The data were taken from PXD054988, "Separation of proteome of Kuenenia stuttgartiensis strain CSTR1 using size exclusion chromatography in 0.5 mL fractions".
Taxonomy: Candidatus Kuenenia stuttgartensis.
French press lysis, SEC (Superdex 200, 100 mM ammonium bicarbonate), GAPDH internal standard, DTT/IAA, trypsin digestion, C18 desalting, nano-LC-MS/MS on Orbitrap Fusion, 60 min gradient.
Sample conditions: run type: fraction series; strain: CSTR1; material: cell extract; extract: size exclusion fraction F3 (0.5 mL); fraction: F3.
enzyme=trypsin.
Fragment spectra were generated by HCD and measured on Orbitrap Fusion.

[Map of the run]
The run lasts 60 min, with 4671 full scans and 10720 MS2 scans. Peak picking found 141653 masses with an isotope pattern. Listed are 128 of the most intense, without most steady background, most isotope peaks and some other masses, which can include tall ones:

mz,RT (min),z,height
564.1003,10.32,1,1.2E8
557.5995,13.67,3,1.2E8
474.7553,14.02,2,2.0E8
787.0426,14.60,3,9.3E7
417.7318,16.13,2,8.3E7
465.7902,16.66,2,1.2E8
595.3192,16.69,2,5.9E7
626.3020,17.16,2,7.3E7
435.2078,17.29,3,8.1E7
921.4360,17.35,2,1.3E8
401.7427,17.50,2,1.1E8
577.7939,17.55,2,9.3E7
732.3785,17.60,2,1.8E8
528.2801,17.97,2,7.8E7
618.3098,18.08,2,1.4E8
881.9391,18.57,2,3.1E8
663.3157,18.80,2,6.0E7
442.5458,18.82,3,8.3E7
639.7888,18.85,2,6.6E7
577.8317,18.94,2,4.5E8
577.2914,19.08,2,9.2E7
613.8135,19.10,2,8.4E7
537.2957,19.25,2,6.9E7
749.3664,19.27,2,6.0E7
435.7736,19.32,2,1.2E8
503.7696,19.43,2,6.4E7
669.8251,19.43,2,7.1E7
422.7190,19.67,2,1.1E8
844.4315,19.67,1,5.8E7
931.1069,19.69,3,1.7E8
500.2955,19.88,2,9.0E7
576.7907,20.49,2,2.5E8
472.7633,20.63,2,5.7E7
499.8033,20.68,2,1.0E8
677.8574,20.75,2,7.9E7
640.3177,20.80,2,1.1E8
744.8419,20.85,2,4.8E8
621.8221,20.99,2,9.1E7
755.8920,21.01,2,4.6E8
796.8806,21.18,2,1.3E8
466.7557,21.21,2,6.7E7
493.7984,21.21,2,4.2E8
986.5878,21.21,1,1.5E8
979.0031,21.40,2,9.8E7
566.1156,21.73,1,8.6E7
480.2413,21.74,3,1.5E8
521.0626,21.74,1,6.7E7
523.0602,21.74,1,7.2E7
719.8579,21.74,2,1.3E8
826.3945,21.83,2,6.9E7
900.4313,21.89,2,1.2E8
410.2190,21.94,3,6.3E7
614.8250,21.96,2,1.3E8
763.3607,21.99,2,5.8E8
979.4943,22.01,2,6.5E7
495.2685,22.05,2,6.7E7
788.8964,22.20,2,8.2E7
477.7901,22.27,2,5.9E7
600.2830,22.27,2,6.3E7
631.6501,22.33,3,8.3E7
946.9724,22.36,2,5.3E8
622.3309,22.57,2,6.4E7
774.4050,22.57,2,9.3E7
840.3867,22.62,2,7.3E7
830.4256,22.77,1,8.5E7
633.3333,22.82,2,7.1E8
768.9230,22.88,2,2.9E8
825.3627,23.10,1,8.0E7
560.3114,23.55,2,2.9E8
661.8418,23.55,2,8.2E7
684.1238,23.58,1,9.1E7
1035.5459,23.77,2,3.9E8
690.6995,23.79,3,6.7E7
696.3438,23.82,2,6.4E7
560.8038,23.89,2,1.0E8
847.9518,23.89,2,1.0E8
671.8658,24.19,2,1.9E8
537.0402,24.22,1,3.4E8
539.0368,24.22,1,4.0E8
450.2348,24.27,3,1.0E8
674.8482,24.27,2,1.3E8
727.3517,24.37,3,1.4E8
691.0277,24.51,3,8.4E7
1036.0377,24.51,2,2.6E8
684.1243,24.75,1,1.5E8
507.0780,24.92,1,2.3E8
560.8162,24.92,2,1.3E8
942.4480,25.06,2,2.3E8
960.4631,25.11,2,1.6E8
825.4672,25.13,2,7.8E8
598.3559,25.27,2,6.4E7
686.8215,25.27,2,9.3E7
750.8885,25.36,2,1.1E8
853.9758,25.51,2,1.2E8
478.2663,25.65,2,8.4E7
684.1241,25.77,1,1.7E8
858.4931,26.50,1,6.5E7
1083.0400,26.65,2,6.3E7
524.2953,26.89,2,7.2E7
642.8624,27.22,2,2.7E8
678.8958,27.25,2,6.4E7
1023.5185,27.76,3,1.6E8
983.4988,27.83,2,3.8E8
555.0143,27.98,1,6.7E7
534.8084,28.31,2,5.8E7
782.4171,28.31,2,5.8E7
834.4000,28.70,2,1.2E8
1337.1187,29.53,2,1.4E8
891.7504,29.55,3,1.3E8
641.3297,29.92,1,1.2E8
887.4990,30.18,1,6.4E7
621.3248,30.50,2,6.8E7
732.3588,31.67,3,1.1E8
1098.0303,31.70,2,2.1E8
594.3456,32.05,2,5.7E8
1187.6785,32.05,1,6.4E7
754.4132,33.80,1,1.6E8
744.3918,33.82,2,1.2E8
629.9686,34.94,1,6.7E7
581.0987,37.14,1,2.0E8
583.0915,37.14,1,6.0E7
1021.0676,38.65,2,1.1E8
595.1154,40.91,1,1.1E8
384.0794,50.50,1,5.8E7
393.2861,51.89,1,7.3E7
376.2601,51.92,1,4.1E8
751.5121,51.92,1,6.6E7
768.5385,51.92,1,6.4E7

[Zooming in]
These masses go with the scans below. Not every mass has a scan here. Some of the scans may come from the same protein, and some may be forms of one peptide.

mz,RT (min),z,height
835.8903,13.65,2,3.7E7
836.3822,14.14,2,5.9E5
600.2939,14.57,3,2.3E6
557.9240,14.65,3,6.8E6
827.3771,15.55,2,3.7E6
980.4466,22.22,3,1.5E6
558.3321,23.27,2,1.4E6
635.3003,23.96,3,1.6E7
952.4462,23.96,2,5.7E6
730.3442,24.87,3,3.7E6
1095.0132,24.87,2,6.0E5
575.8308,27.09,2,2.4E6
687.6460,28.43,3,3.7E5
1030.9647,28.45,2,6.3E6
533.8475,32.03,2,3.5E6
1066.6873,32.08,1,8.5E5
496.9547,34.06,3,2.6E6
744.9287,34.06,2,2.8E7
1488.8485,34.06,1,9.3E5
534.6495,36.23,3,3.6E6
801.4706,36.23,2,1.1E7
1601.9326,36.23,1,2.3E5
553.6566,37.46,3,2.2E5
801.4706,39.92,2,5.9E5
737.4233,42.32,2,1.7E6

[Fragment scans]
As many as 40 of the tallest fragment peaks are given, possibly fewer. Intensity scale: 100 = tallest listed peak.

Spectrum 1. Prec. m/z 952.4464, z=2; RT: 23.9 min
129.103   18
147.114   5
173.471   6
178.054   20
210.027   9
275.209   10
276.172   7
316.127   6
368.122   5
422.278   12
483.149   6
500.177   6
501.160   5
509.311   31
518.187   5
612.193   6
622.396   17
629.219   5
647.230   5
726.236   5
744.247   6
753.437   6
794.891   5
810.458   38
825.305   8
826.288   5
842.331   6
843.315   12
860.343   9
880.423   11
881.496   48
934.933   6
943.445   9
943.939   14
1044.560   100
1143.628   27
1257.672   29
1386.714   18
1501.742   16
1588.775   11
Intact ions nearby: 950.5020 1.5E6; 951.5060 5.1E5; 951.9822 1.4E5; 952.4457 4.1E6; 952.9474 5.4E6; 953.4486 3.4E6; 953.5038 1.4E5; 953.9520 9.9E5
What each peak is: y1-18 at 129.103, y1 at 147.114, y2 at 275.209, int FK at 276.172, b4 at 316.127, y3 at 422.278, b6-18 at 500.177, b6-17 at 501.160, y4 at 509.311, b6 at 518.187, y5 at 622.396, b7-18 at 629.219, b7 at 647.230, b8-17 at 744.247, y6 at 753.437, y14^2 at 794.891, y7 at 810.458, b9-18 at 842.331, b9-17 at 843.315, b9 at 860.343, y16^2 at 880.423, y8 at 881.496, precursor-18^2 at 943.445, precursor-17^2 at 943.939, y9 at 1044.560, y10 at 1143.628, y11 at 1257.672, y12 at 1386.714, y13 at 1501.742, y14 at 1588.775
Ranked matches:
1. GSGNSDENVYAGMLSFKK (confidence 99%)
Source protein: Cation-specific pore-forming outer membrane protein (OMP) (KsCSTR_06200, A0A6G7GL03, Kuenenia stuttgartiensis)

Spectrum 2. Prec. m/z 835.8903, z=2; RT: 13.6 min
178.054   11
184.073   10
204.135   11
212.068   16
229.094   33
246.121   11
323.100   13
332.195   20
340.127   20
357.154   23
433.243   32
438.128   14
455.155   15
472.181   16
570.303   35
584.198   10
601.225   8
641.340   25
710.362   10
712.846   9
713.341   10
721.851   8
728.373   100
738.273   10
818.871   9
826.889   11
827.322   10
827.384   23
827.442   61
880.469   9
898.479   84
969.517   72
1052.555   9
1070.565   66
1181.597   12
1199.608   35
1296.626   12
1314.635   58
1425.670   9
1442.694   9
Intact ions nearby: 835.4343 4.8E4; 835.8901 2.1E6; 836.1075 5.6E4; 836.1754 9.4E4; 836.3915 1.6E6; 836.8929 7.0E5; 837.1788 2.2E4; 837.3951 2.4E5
What each peak is: y2 at 204.135, b2-17 at 212.068, b2 at 229.094, y4 at 332.195, b3-17 at 340.127, b3 at 357.154, y5 at 433.243, b4-17 at 455.155, b4 at 472.181, y6 at 570.303, b5-17 at 584.198, b5 at 601.225, y7 at 641.340, y8-18 at 710.362, y15-18^2 at 712.846, y15-17^2 at 713.341, y15^2 at 721.851, y8 at 728.373, precursor-18^2 at 826.889, b8-17 at 827.322, precursor-17^2 at 827.384, y9 at 827.442, y10-18 at 880.469, y10 at 898.479, y11 at 969.517, y12-18 at 1052.555, y12 at 1070.565, y13-18 at 1181.597, y13 at 1199.608, y14-18 at 1296.626, y14 at 1314.635, y15-17 at 1425.670, y15 at 1442.694
Ranked matches:
1. NNQDETAAVSAHTGAGK (confidence 99%)
Source protein: Cation-specific pore-forming outer membrane protein (OMP) (KsCSTR_06200, A0A6G7GL03, Kuenenia stuttgartiensis)

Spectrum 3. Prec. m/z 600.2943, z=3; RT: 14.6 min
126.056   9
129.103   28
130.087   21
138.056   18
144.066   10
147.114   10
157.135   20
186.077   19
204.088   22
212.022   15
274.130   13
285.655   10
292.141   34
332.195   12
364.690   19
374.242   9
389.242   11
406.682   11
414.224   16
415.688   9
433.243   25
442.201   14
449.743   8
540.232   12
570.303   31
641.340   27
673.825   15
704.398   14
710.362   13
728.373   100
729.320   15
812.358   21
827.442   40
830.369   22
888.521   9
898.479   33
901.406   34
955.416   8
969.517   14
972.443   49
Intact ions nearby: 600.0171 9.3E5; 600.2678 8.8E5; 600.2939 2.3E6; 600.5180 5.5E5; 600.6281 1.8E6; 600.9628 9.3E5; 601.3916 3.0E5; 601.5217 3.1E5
Relative to scan 2, the neutral mass is about 128.10 Da heavier. Recurring here: that scan's y4, y5, y6, y7, y8, y9, y10 and y11. Shifted by that mass: that scan's b5 to 729.320 (b6 here).
What each peak is: y1-18 at 129.103, y1-17 at 130.087, y1 at 147.114, y6^2 at 285.655, y4 at 332.195, y8^2 at 364.690, b7-18^2 at 406.682, y9^2 at 414.224, b7^2 at 415.688, y5 at 433.243, b8-18^2 at 442.201, y10^2 at 449.743, y6 at 570.303, y7 at 641.340, y8-18 at 710.362, y8 at 728.373, b6 at 729.320, b7-18 at 812.358, y9 at 827.442, b7 at 830.369, y10 at 898.479, b8 at 901.406, b9-17 at 955.416, y11 at 969.517, b9 at 972.443
Ranked matches:
1. KNNQDETAAVSAHTGAGK (confidence 99%)
Source protein: Cation-specific pore-forming outer membrane protein (OMP) (KsCSTR_06200, A0A6G7GL03, Kuenenia stuttgartiensis)

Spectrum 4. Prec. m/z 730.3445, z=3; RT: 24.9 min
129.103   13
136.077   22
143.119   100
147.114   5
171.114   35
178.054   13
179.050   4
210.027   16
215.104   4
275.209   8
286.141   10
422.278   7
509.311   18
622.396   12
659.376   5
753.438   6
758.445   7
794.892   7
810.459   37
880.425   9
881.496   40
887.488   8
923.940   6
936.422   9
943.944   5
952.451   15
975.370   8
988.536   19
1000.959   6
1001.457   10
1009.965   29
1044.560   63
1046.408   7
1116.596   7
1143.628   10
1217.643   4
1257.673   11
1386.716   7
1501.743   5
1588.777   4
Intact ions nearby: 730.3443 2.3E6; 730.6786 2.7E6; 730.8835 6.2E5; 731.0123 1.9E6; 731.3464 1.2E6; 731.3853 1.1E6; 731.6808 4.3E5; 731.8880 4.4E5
Compared with scan 1, this peptide measures about 285.13 Da heavier. The peaks in common include scan 1's y9, y10, y11, y12, y13, y14, y14^2 and y16^2.
What each peak is: y1-18 at 129.103, immonium Y at 136.077, a2 at 143.119, y1 at 147.114, b2 at 171.114, int VD at 215.104, y2 at 275.209, b3 at 286.141, y3 at 422.278, y4 at 509.311, y5 at 622.396, y6 at 753.438, y14^2 at 794.892, y7 at 810.459, y16^2 at 880.425, y8 at 881.496, y17^2 at 923.940, y18-17^2 at 943.944, y18^2 at 952.451, y19-18^2 at 1000.959, y19-17^2 at 1001.457, y19^2 at 1009.965, y9 at 1044.560, b11 at 1046.408, y10 at 1143.628, y11 at 1257.673, y12 at 1386.716, y13 at 1501.743, y14 at 1588.777
Ranked matches:
1. AVDGSGNSDENVYAGMLSFKK (confidence 99%)
Source protein: Cation-specific pore-forming outer membrane protein (OMP) (KsCSTR_06200, A0A6G7GL03, Kuenenia stuttgartiensis)

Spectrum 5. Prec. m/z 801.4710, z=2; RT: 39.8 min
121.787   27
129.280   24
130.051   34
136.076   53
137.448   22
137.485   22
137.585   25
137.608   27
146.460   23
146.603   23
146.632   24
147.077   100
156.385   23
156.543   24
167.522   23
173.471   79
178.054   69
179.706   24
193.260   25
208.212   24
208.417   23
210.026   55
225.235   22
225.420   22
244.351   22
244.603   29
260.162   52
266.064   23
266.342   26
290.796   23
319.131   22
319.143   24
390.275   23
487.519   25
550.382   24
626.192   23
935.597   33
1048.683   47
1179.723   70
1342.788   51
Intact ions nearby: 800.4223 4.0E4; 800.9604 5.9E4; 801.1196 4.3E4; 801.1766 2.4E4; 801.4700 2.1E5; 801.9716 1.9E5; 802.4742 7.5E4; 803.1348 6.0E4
What each peak is: y1-17 at 130.051, immonium Y at 136.076, y1 at 147.077, y2 at 260.162, b9 at 935.597, b10 at 1048.683, b11 at 1179.723, b12 at 1342.788
Ranked matches:
1. KLLPGALIELMYIQ (confidence 90%)
Source protein: Cation-specific pore-forming outer membrane protein (OMP) (KsCSTR_06200, A0A6G7GL03, Kuenenia stuttgartiensis)

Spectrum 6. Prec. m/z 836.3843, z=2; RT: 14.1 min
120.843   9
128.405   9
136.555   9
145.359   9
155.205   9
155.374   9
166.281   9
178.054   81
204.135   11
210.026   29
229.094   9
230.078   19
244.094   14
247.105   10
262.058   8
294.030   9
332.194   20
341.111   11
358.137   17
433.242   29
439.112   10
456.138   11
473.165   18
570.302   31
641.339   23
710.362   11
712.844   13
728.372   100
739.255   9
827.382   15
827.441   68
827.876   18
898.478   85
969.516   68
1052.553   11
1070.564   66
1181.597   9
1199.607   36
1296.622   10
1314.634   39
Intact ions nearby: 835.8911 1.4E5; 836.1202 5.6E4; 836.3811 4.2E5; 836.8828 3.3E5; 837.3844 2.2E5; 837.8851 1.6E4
What each peak is: y2 at 204.135, b2 at 230.078, int QD at 244.094, y4 at 332.194, b3-17 at 341.111, b3 at 358.137, y5 at 433.242, b4-17 at 456.138, b4 at 473.165, y6 at 570.302, y7 at 641.339, y8-18 at 710.362, y15-18^2 at 712.844, y8 at 728.372, precursor-18^2 at 827.382, y9 at 827.441, precursor-17^2 at 827.876, y10 at 898.478, y11 at 969.516, y12-18 at 1052.553, y12 at 1070.564, y13-18 at 1181.597, y13 at 1199.607, y14-18 at 1296.622, y14 at 1314.634
Ranked matches:
1. N(+0.98)NQDETAAVSAHTGAGK (confidence 50%)
2. NN(+0.98)QDETAAVSAHTGAGK (confidence 50%)
Source protein: Cation-specific pore-forming outer membrane protein (OMP) (KsCSTR_06200, A0A6G7GL03, Kuenenia stuttgartiensis)

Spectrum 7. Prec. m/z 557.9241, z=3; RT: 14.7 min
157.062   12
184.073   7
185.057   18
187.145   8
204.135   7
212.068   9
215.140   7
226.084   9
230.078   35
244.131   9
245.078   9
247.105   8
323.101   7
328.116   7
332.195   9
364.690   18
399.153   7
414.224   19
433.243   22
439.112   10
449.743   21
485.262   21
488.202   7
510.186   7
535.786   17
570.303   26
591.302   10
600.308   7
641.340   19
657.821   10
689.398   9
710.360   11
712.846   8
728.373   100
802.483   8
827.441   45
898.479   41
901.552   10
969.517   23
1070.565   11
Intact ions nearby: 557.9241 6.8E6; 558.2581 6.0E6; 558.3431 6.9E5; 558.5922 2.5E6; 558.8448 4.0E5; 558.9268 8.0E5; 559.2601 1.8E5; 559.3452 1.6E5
What each peak is: y2 at 204.135, b2-18 at 212.068, b2 at 230.078, int TAA at 244.131, int DE at 245.078, y4 at 332.195, y8^2 at 364.690, y9^2 at 414.224, y5 at 433.243, y10^2 at 449.743, y11^2 at 485.262, y12^2 at 535.786, y6 at 570.303, y13-18^2 at 591.302, y13^2 at 600.308, y7 at 641.340, y14^2 at 657.821, y8-18 at 710.360, y15-18^2 at 712.846, y8 at 728.373, y9 at 827.441, y10 at 898.479, y11 at 969.517, y12 at 1070.565
Ranked matches:
1. NN(+0.98)QDETAAVSAHTGAGK (confidence 50%)
2. N(+0.98)NQDETAAVSAHTGAGK (confidence 50%)
Source protein: Cation-specific pore-forming outer membrane protein (OMP) (KsCSTR_06200, A0A6G7GL03, Kuenenia stuttgartiensis)

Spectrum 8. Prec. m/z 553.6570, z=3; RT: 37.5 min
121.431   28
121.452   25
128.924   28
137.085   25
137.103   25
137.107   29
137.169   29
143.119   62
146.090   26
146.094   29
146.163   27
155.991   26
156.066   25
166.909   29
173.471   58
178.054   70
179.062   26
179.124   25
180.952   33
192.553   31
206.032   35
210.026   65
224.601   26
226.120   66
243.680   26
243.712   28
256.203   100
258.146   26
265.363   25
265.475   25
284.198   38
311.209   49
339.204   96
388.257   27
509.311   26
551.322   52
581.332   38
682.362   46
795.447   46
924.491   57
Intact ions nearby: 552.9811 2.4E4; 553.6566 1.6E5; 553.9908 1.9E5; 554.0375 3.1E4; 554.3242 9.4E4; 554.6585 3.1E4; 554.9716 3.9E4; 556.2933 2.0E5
What each peak is: a1 at 143.119, int PGA at 226.120, a2 at 256.203, y2-17 at 258.146, b2 at 284.198, int LPGA at 339.204, y3 at 388.257, b5 at 509.311, y4 at 551.322, int PGALIE at 581.332, y5 at 682.362, y6 at 795.447, y7 at 924.491
Ranked matches:
1. (+57.02)-LLPGALIELMYIQK (confidence 70%)
2. another sequence or form (confidence 30%)
Source protein: Cation-specific pore-forming outer membrane protein (OMP) (KsCSTR_06200, A0A6G7GL03, Kuenenia stuttgartiensis), if the peptide is right

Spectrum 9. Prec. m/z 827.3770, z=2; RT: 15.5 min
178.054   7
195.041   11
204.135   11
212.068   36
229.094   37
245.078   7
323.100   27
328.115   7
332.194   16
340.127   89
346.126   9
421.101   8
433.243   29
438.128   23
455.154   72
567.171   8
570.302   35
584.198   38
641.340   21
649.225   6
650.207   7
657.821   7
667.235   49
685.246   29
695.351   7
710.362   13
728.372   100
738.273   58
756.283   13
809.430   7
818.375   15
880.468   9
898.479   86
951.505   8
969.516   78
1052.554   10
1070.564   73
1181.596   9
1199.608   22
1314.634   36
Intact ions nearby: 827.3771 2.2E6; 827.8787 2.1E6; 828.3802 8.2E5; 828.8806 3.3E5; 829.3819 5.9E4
What each peak is: y2 at 204.135, b2-17 at 212.068, b2 at 229.094, int DE at 245.078, b3-17 at 323.100, int DET-18 at 328.115, y4 at 332.194, b3 at 340.127, int DET at 346.126, y5 at 433.243, b4-17 at 438.128, b4 at 455.154, b5-17 at 567.171, y6 at 570.302, b5 at 584.198, y7 at 641.340, y14^2 at 657.821, b6-18 at 667.235, b6 at 685.246, y8-18 at 710.362, y8 at 728.372, b7-18 at 738.273, b7 at 756.283, y9-18 at 809.430, precursor-18^2 at 818.375, y10-18 at 880.468, y10 at 898.479, y11-18 at 951.505, y11 at 969.516, y12-18 at 1052.554, y12 at 1070.564, y13-18 at 1181.596, y13 at 1199.608, y14 at 1314.634
Ranked matches:
1. NNQ(-17.03)DETAAVSAHTGAGK (confidence 40%)
2. N(-17.03)NQDETAAVSAHTGAGK (confidence 15%)
3. NN(-17.03)QDETAAVSAHTGAGK (confidence 15%)
4. another sequence or form (confidence 30%)
Source protein: Cation-specific pore-forming outer membrane protein (OMP) (KsCSTR_06200, A0A6G7GL03, Kuenenia stuttgartiensis), if the peptide is right

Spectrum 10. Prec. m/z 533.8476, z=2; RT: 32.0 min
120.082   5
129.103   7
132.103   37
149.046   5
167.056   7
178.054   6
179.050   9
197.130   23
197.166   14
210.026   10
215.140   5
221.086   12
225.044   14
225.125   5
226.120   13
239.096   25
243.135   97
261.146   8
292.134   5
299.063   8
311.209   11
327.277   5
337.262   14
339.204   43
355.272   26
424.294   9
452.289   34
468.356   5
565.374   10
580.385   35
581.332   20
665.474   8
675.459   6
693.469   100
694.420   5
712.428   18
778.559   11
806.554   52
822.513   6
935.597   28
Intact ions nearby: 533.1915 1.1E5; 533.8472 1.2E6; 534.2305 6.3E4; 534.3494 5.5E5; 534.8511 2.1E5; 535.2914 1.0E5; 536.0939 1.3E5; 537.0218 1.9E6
What each peak is: y1 at 132.103, int PGA at 226.120, y2-18 at 243.135, y2 at 261.146, a3 at 327.277, b3-18 at 337.262, int LPGA at 339.204, b3 at 355.272, int PGALI at 452.289, b6 at 580.385, int PGALIE at 581.332, a7 at 665.474, b7-18 at 675.459, b7 at 693.469, y7-18 at 694.420, y7 at 712.428, a8 at 778.559, b8 at 806.554, b9 at 935.597
Ranked matches:
1. KLLPGALIEL (confidence 99%)
Source protein: Cation-specific pore-forming outer membrane protein (OMP) (KsCSTR_06200, A0A6G7GL03, Kuenenia stuttgartiensis)

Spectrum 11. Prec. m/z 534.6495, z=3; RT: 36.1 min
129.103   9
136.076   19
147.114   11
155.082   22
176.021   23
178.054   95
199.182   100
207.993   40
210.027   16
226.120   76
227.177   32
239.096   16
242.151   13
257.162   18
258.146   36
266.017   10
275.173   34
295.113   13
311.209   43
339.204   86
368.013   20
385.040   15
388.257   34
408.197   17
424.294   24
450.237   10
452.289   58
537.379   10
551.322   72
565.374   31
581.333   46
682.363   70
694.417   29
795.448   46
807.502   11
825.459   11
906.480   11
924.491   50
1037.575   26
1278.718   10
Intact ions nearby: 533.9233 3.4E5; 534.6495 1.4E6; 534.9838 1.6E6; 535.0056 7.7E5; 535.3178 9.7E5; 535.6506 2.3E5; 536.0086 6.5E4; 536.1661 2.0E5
What each peak is: y1-18 at 129.103, immonium Y at 136.076, y1 at 147.114, int PG at 155.082, a2 at 199.182, int PGA at 226.120, b2 at 227.177, int IQ at 242.151, y2-18 at 257.162, y2-17 at 258.146, y2 at 275.173, int MY at 295.113, int LPGA at 339.204, y3 at 388.257, int LMY at 408.197, a5 at 424.294, b5 at 452.289, a6 at 537.379, y4 at 551.322, b6 at 565.374, int PGALIE at 581.333, y5 at 682.363, y6 at 795.448, b8 at 807.502, y7-18 at 906.480, y7 at 924.491, y8 at 1037.575, y11 at 1278.718
Ranked matches:
1. LLPGALIELMYIQK (confidence 99%)
Source protein: Cation-specific pore-forming outer membrane protein (OMP) (KsCSTR_06200, A0A6G7GL03, Kuenenia stuttgartiensis)

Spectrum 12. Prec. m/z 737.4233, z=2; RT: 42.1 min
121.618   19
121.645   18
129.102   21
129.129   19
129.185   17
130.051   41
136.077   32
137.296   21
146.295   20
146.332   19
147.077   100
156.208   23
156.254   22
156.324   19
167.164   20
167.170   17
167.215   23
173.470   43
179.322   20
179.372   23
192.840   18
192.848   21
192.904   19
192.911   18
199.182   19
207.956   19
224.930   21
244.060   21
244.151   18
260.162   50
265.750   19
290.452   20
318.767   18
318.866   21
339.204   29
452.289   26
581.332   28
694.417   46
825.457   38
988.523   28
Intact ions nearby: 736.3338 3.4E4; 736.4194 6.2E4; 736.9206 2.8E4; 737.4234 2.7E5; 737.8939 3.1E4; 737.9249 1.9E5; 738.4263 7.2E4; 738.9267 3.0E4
Against scan 11, the neutral mass is about 128.09 Da lighter. Shared peaks include scan 11's b5. Shifted by that mass: that scan's y2 to 147.077 (y1 here), y3 to 260.162 (y2 here).
What each peak is: y1-17 at 130.051, immonium Y at 136.077, y1 at 147.077, a2 at 199.182, y2 at 260.162, int LPGA at 339.204, b5 at 452.289, int PGALIE at 581.332
Ranked matches:
1. LLPGALIELMYIQ (confidence 65%)
2. another sequence or form (confidence 35%)
Source protein: Cation-specific pore-forming outer membrane protein (OMP) (KsCSTR_06200, A0A6G7GL03, Kuenenia stuttgartiensis), if the peptide is right

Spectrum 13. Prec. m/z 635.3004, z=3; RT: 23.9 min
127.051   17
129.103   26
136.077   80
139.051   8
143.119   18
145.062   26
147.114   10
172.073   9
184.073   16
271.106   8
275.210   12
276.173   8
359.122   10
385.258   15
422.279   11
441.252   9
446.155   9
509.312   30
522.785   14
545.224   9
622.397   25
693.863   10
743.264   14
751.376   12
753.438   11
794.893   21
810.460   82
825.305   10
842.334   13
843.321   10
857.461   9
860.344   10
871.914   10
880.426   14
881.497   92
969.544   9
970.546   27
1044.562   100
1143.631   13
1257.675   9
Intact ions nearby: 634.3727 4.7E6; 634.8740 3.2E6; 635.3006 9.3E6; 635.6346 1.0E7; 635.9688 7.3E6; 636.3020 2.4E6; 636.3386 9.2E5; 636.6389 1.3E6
The same neutral mass as scan 1, in a different charge state and at about the same time. The peaks in common include scan 1's y6, y7, y8, y9, y10, y11, y14^2 and y16^2.
What each peak is: b2-18 at 127.051, y1-18 at 129.103, immonium Y at 136.077, b2 at 145.062, y1 at 147.114, int GN at 172.073, b3-18 at 184.073, y2 at 275.210, int FK at 276.173, int DEN at 359.122, y3 at 422.279, y8^2 at 441.252, int NSDE at 446.155, y4 at 509.312, y9^2 at 522.785, y5 at 622.397, y12^2 at 693.863, b8-18 at 743.264, y13^2 at 751.376, y6 at 753.438, y14^2 at 794.893, y7 at 810.460, b9-18 at 842.334, b9-17 at 843.321, b9 at 860.344, y16-17^2 at 871.914, y16^2 at 880.426, y8 at 881.497, y9 at 1044.562, y10 at 1143.631, y11 at 1257.675
Ranked matches:
1. GSGNSDENVYAGMLSFKK (confidence 99%)
Source protein: Cation-specific pore-forming outer membrane protein (OMP) (KsCSTR_06200, A0A6G7GL03, Kuenenia stuttgartiensis)

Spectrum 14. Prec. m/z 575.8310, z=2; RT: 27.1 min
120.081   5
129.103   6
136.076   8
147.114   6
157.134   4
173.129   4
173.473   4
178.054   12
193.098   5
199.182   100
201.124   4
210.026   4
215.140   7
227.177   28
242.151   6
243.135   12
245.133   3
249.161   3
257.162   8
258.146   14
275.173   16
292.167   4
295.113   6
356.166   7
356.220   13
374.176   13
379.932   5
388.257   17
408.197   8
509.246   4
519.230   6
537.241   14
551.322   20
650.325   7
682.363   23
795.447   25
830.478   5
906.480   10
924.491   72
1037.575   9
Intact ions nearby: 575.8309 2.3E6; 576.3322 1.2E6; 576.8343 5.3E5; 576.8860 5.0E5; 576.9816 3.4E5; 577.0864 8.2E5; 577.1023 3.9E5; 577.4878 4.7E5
Relative to scan 11, the neutral mass is about 451.28 Da lighter. The peaks in common include scan 11's y1, y2, y3, y4, y5, y6, y7 and y8. Shifted by that mass: that scan's b8 to 356.220 (b3 here).
What each peak is: y1-18 at 129.103, immonium Y at 136.076, y1 at 147.114, a2 at 199.182, int IE-28 at 215.140, b2 at 227.177, int IQ at 242.151, int IE at 243.135, int LM at 245.133, y2-18 at 257.162, y2-17 at 258.146, y2 at 275.173, int MY at 295.113, int ELM-18 at 356.166, b3 at 356.220, int ELM at 374.176, y3 at 388.257, int LMY at 408.197, int ELMY at 537.241, y4 at 551.322, y5 at 682.363, y6 at 795.447, y7-18 at 906.480, y7 at 924.491, y8 at 1037.575
Ranked matches:
1. LIELMYIQK (confidence 99%)
Source protein: Cation-specific pore-forming outer membrane protein (OMP) (KsCSTR_06200, A0A6G7GL03, Kuenenia stuttgartiensis)

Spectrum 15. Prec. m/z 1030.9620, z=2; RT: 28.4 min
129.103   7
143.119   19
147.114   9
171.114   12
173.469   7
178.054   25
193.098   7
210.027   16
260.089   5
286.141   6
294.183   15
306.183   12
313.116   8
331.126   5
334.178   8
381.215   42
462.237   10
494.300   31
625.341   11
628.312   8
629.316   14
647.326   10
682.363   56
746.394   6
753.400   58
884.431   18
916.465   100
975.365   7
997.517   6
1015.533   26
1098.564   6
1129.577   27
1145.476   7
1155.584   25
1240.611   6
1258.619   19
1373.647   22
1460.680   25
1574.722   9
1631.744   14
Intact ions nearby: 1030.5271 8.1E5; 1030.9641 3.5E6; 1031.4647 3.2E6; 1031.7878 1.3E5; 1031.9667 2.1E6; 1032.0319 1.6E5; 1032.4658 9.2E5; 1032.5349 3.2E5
Compared with scan 4, the neutral mass is about 128.10 Da lighter. The peaks in common include that scan's b2, b3 and y1. Moved by the same mass: scan 4's y3 to 294.183 (y2 here), y4 to 381.215 (y3 here), y5 to 494.300 (y4 here), y6 to 625.341 (y5 here), y7 to 682.363 (y6 here).
What each peak is: y1-18 at 129.103, a2 at 143.119, y1 at 147.114, b2 at 171.114, int DGS at 260.089, b3 at 286.141, y2 at 294.183, int VYA at 334.178, y3 at 381.215, y4 at 494.300, y5 at 625.341, y6 at 682.363, y7 at 753.400, y8 at 916.465, y9-18 at 997.517, y9 at 1015.533, y10 at 1129.577, b12 at 1145.476, y11-18 at 1240.611, y11 at 1258.619, y12 at 1373.647, y13 at 1460.680, y14 at 1574.722, y15 at 1631.744
Ranked matches:
1. AVDGSGNSDENVYAGMLSFK (confidence 99%)
Source protein: Cation-specific pore-forming outer membrane protein (OMP) (KsCSTR_06200, A0A6G7GL03, Kuenenia stuttgartiensis)

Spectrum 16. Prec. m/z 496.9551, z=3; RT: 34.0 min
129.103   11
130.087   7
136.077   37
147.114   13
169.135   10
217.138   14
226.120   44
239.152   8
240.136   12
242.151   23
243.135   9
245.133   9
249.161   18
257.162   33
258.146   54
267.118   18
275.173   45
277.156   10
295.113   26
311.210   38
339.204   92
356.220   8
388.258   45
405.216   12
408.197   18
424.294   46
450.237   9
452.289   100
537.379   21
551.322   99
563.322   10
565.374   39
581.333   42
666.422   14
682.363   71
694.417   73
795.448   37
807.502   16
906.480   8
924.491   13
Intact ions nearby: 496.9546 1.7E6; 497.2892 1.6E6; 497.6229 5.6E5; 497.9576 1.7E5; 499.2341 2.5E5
Compared with scan 11, the neutral mass is about 113.08 Da lighter. Shared peaks include that scan's y1, y2, y3, y4, y5, y6 and y7. Shifted by that mass: that scan's b5 to 339.204 (b4 here), b6 to 452.289 (b5 here), b8 to 694.417 (b7 here).
What each peak is: y1-18 at 129.103, y1-17 at 130.087, immonium Y at 136.077, y1 at 147.114, int LM-28 at 217.138, int PGA at 226.120, int IQ at 242.151, int IE at 243.135, int LM at 245.133, int YI-28 at 249.161, y2-18 at 257.162, y2-17 at 258.146, int MY-28 at 267.118, y2 at 275.173, int YI at 277.156, int MY at 295.113, a4 at 311.210, b4 at 339.204, int LIE at 356.220, y3 at 388.258, int YIQ at 405.216, int LMY at 408.197, a5 at 424.294, b5 at 452.289, a6 at 537.379, y4 at 551.322, b6 at 565.374, int PGALIE at 581.333, a7 at 666.422, y5 at 682.363, b7 at 694.417, y6 at 795.448, b8 at 807.502, y7-18 at 906.480, y7 at 924.491
Ranked matches:
1. LPGALIELMYIQK (confidence 99%)
Source protein: Cation-specific pore-forming outer membrane protein (OMP) (KsCSTR_06200, A0A6G7GL03, Kuenenia stuttgartiensis)

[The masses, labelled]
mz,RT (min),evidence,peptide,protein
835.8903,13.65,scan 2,NNQDETAAVSAHTGAGK,Cation-specific pore-forming outer membrane protein (OMP) (A0A6G7GL03)
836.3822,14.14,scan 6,N(+0.98)NQDETAAVSAHTGAGK (site uncertain),Cation-specific pore-forming outer membrane protein (OMP) (A0A6G7GL03)
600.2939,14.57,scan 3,KNNQDETAAVSAHTGAGK,Cation-specific pore-forming outer membrane protein (OMP) (A0A6G7GL03)
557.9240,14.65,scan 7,NN(+0.98)QDETAAVSAHTGAGK (site uncertain),Cation-specific pore-forming outer membrane protein (OMP) (A0A6G7GL03)
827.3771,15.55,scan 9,NNQ(-17.03)DETAAVSAHTGAGK (only a guess),"Cation-specific pore-forming outer membrane protein (OMP) (A0A6G7GL03), if the peptide is right"
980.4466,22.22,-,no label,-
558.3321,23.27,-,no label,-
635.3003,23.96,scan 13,GSGNSDENVYAGMLSFKK,Cation-specific pore-forming outer membrane protein (OMP) (A0A6G7GL03)
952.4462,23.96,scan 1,GSGNSDENVYAGMLSFKK,Cation-specific pore-forming outer membrane protein (OMP) (A0A6G7GL03)
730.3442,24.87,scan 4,AVDGSGNSDENVYAGMLSFKK,Cation-specific pore-forming outer membrane protein (OMP) (A0A6G7GL03)
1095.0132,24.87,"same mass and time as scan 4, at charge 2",AVDGSGNSDENVYAGMLSFKK,Cation-specific pore-forming outer membrane protein (OMP) (A0A6G7GL03)
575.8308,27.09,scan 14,LIELMYIQK,Cation-specific pore-forming outer membrane protein (OMP) (A0A6G7GL03)
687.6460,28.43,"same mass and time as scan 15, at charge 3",AVDGSGNSDENVYAGMLSFK,Cation-specific pore-forming outer membrane protein (OMP) (A0A6G7GL03)
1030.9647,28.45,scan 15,AVDGSGNSDENVYAGMLSFK,Cation-specific pore-forming outer membrane protein (OMP) (A0A6G7GL03)
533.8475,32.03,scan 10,KLLPGALIEL,Cation-specific pore-forming outer membrane protein (OMP) (A0A6G7GL03)
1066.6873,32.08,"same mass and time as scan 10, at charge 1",KLLPGALIEL,Cation-specific pore-forming outer membrane protein (OMP) (A0A6G7GL03)
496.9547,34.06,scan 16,LPGALIELMYIQK,Cation-specific pore-forming outer membrane protein (OMP) (A0A6G7GL03)
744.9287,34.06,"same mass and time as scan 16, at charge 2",LPGALIELMYIQK,Cation-specific pore-forming outer membrane protein (OMP) (A0A6G7GL03)
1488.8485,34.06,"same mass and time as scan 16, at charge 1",LPGALIELMYIQK,Cation-specific pore-forming outer membrane protein (OMP) (A0A6G7GL03)
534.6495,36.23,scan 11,LLPGALIELMYIQK,Cation-specific pore-forming outer membrane protein (OMP) (A0A6G7GL03)
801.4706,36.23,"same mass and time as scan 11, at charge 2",LLPGALIELMYIQK,Cation-specific pore-forming outer membrane protein (OMP) (A0A6G7GL03)
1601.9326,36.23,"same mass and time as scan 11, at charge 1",LLPGALIELMYIQK,Cation-specific pore-forming outer membrane protein (OMP) (A0A6G7GL03)
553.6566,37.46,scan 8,(+57.02)-LLPGALIELMYIQK (uncertain),"Cation-specific pore-forming outer membrane protein (OMP) (A0A6G7GL03), if the peptide is right"
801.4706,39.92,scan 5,KLLPGALIELMYIQ,Cation-specific pore-forming outer membrane protein (OMP) (A0A6G7GL03)
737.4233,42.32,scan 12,LLPGALIELMYIQ (uncertain),"Cation-specific pore-forming outer membrane protein (OMP) (A0A6G7GL03), if the peptide is right"

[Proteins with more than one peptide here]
- Scans 1, 2, 3, 4, 5, 6, 7, 10, 11, 13, 14, 15 and 16: 10 peptides of Cation-specific pore-forming outer membrane protein (OMP) (KsCSTR_06200, A0A6G7GL03, Kuenenia stuttgartiensis). These scans cover residues 292-343 of its 556 residues. Scans 8, 9 and 12 may belong here too.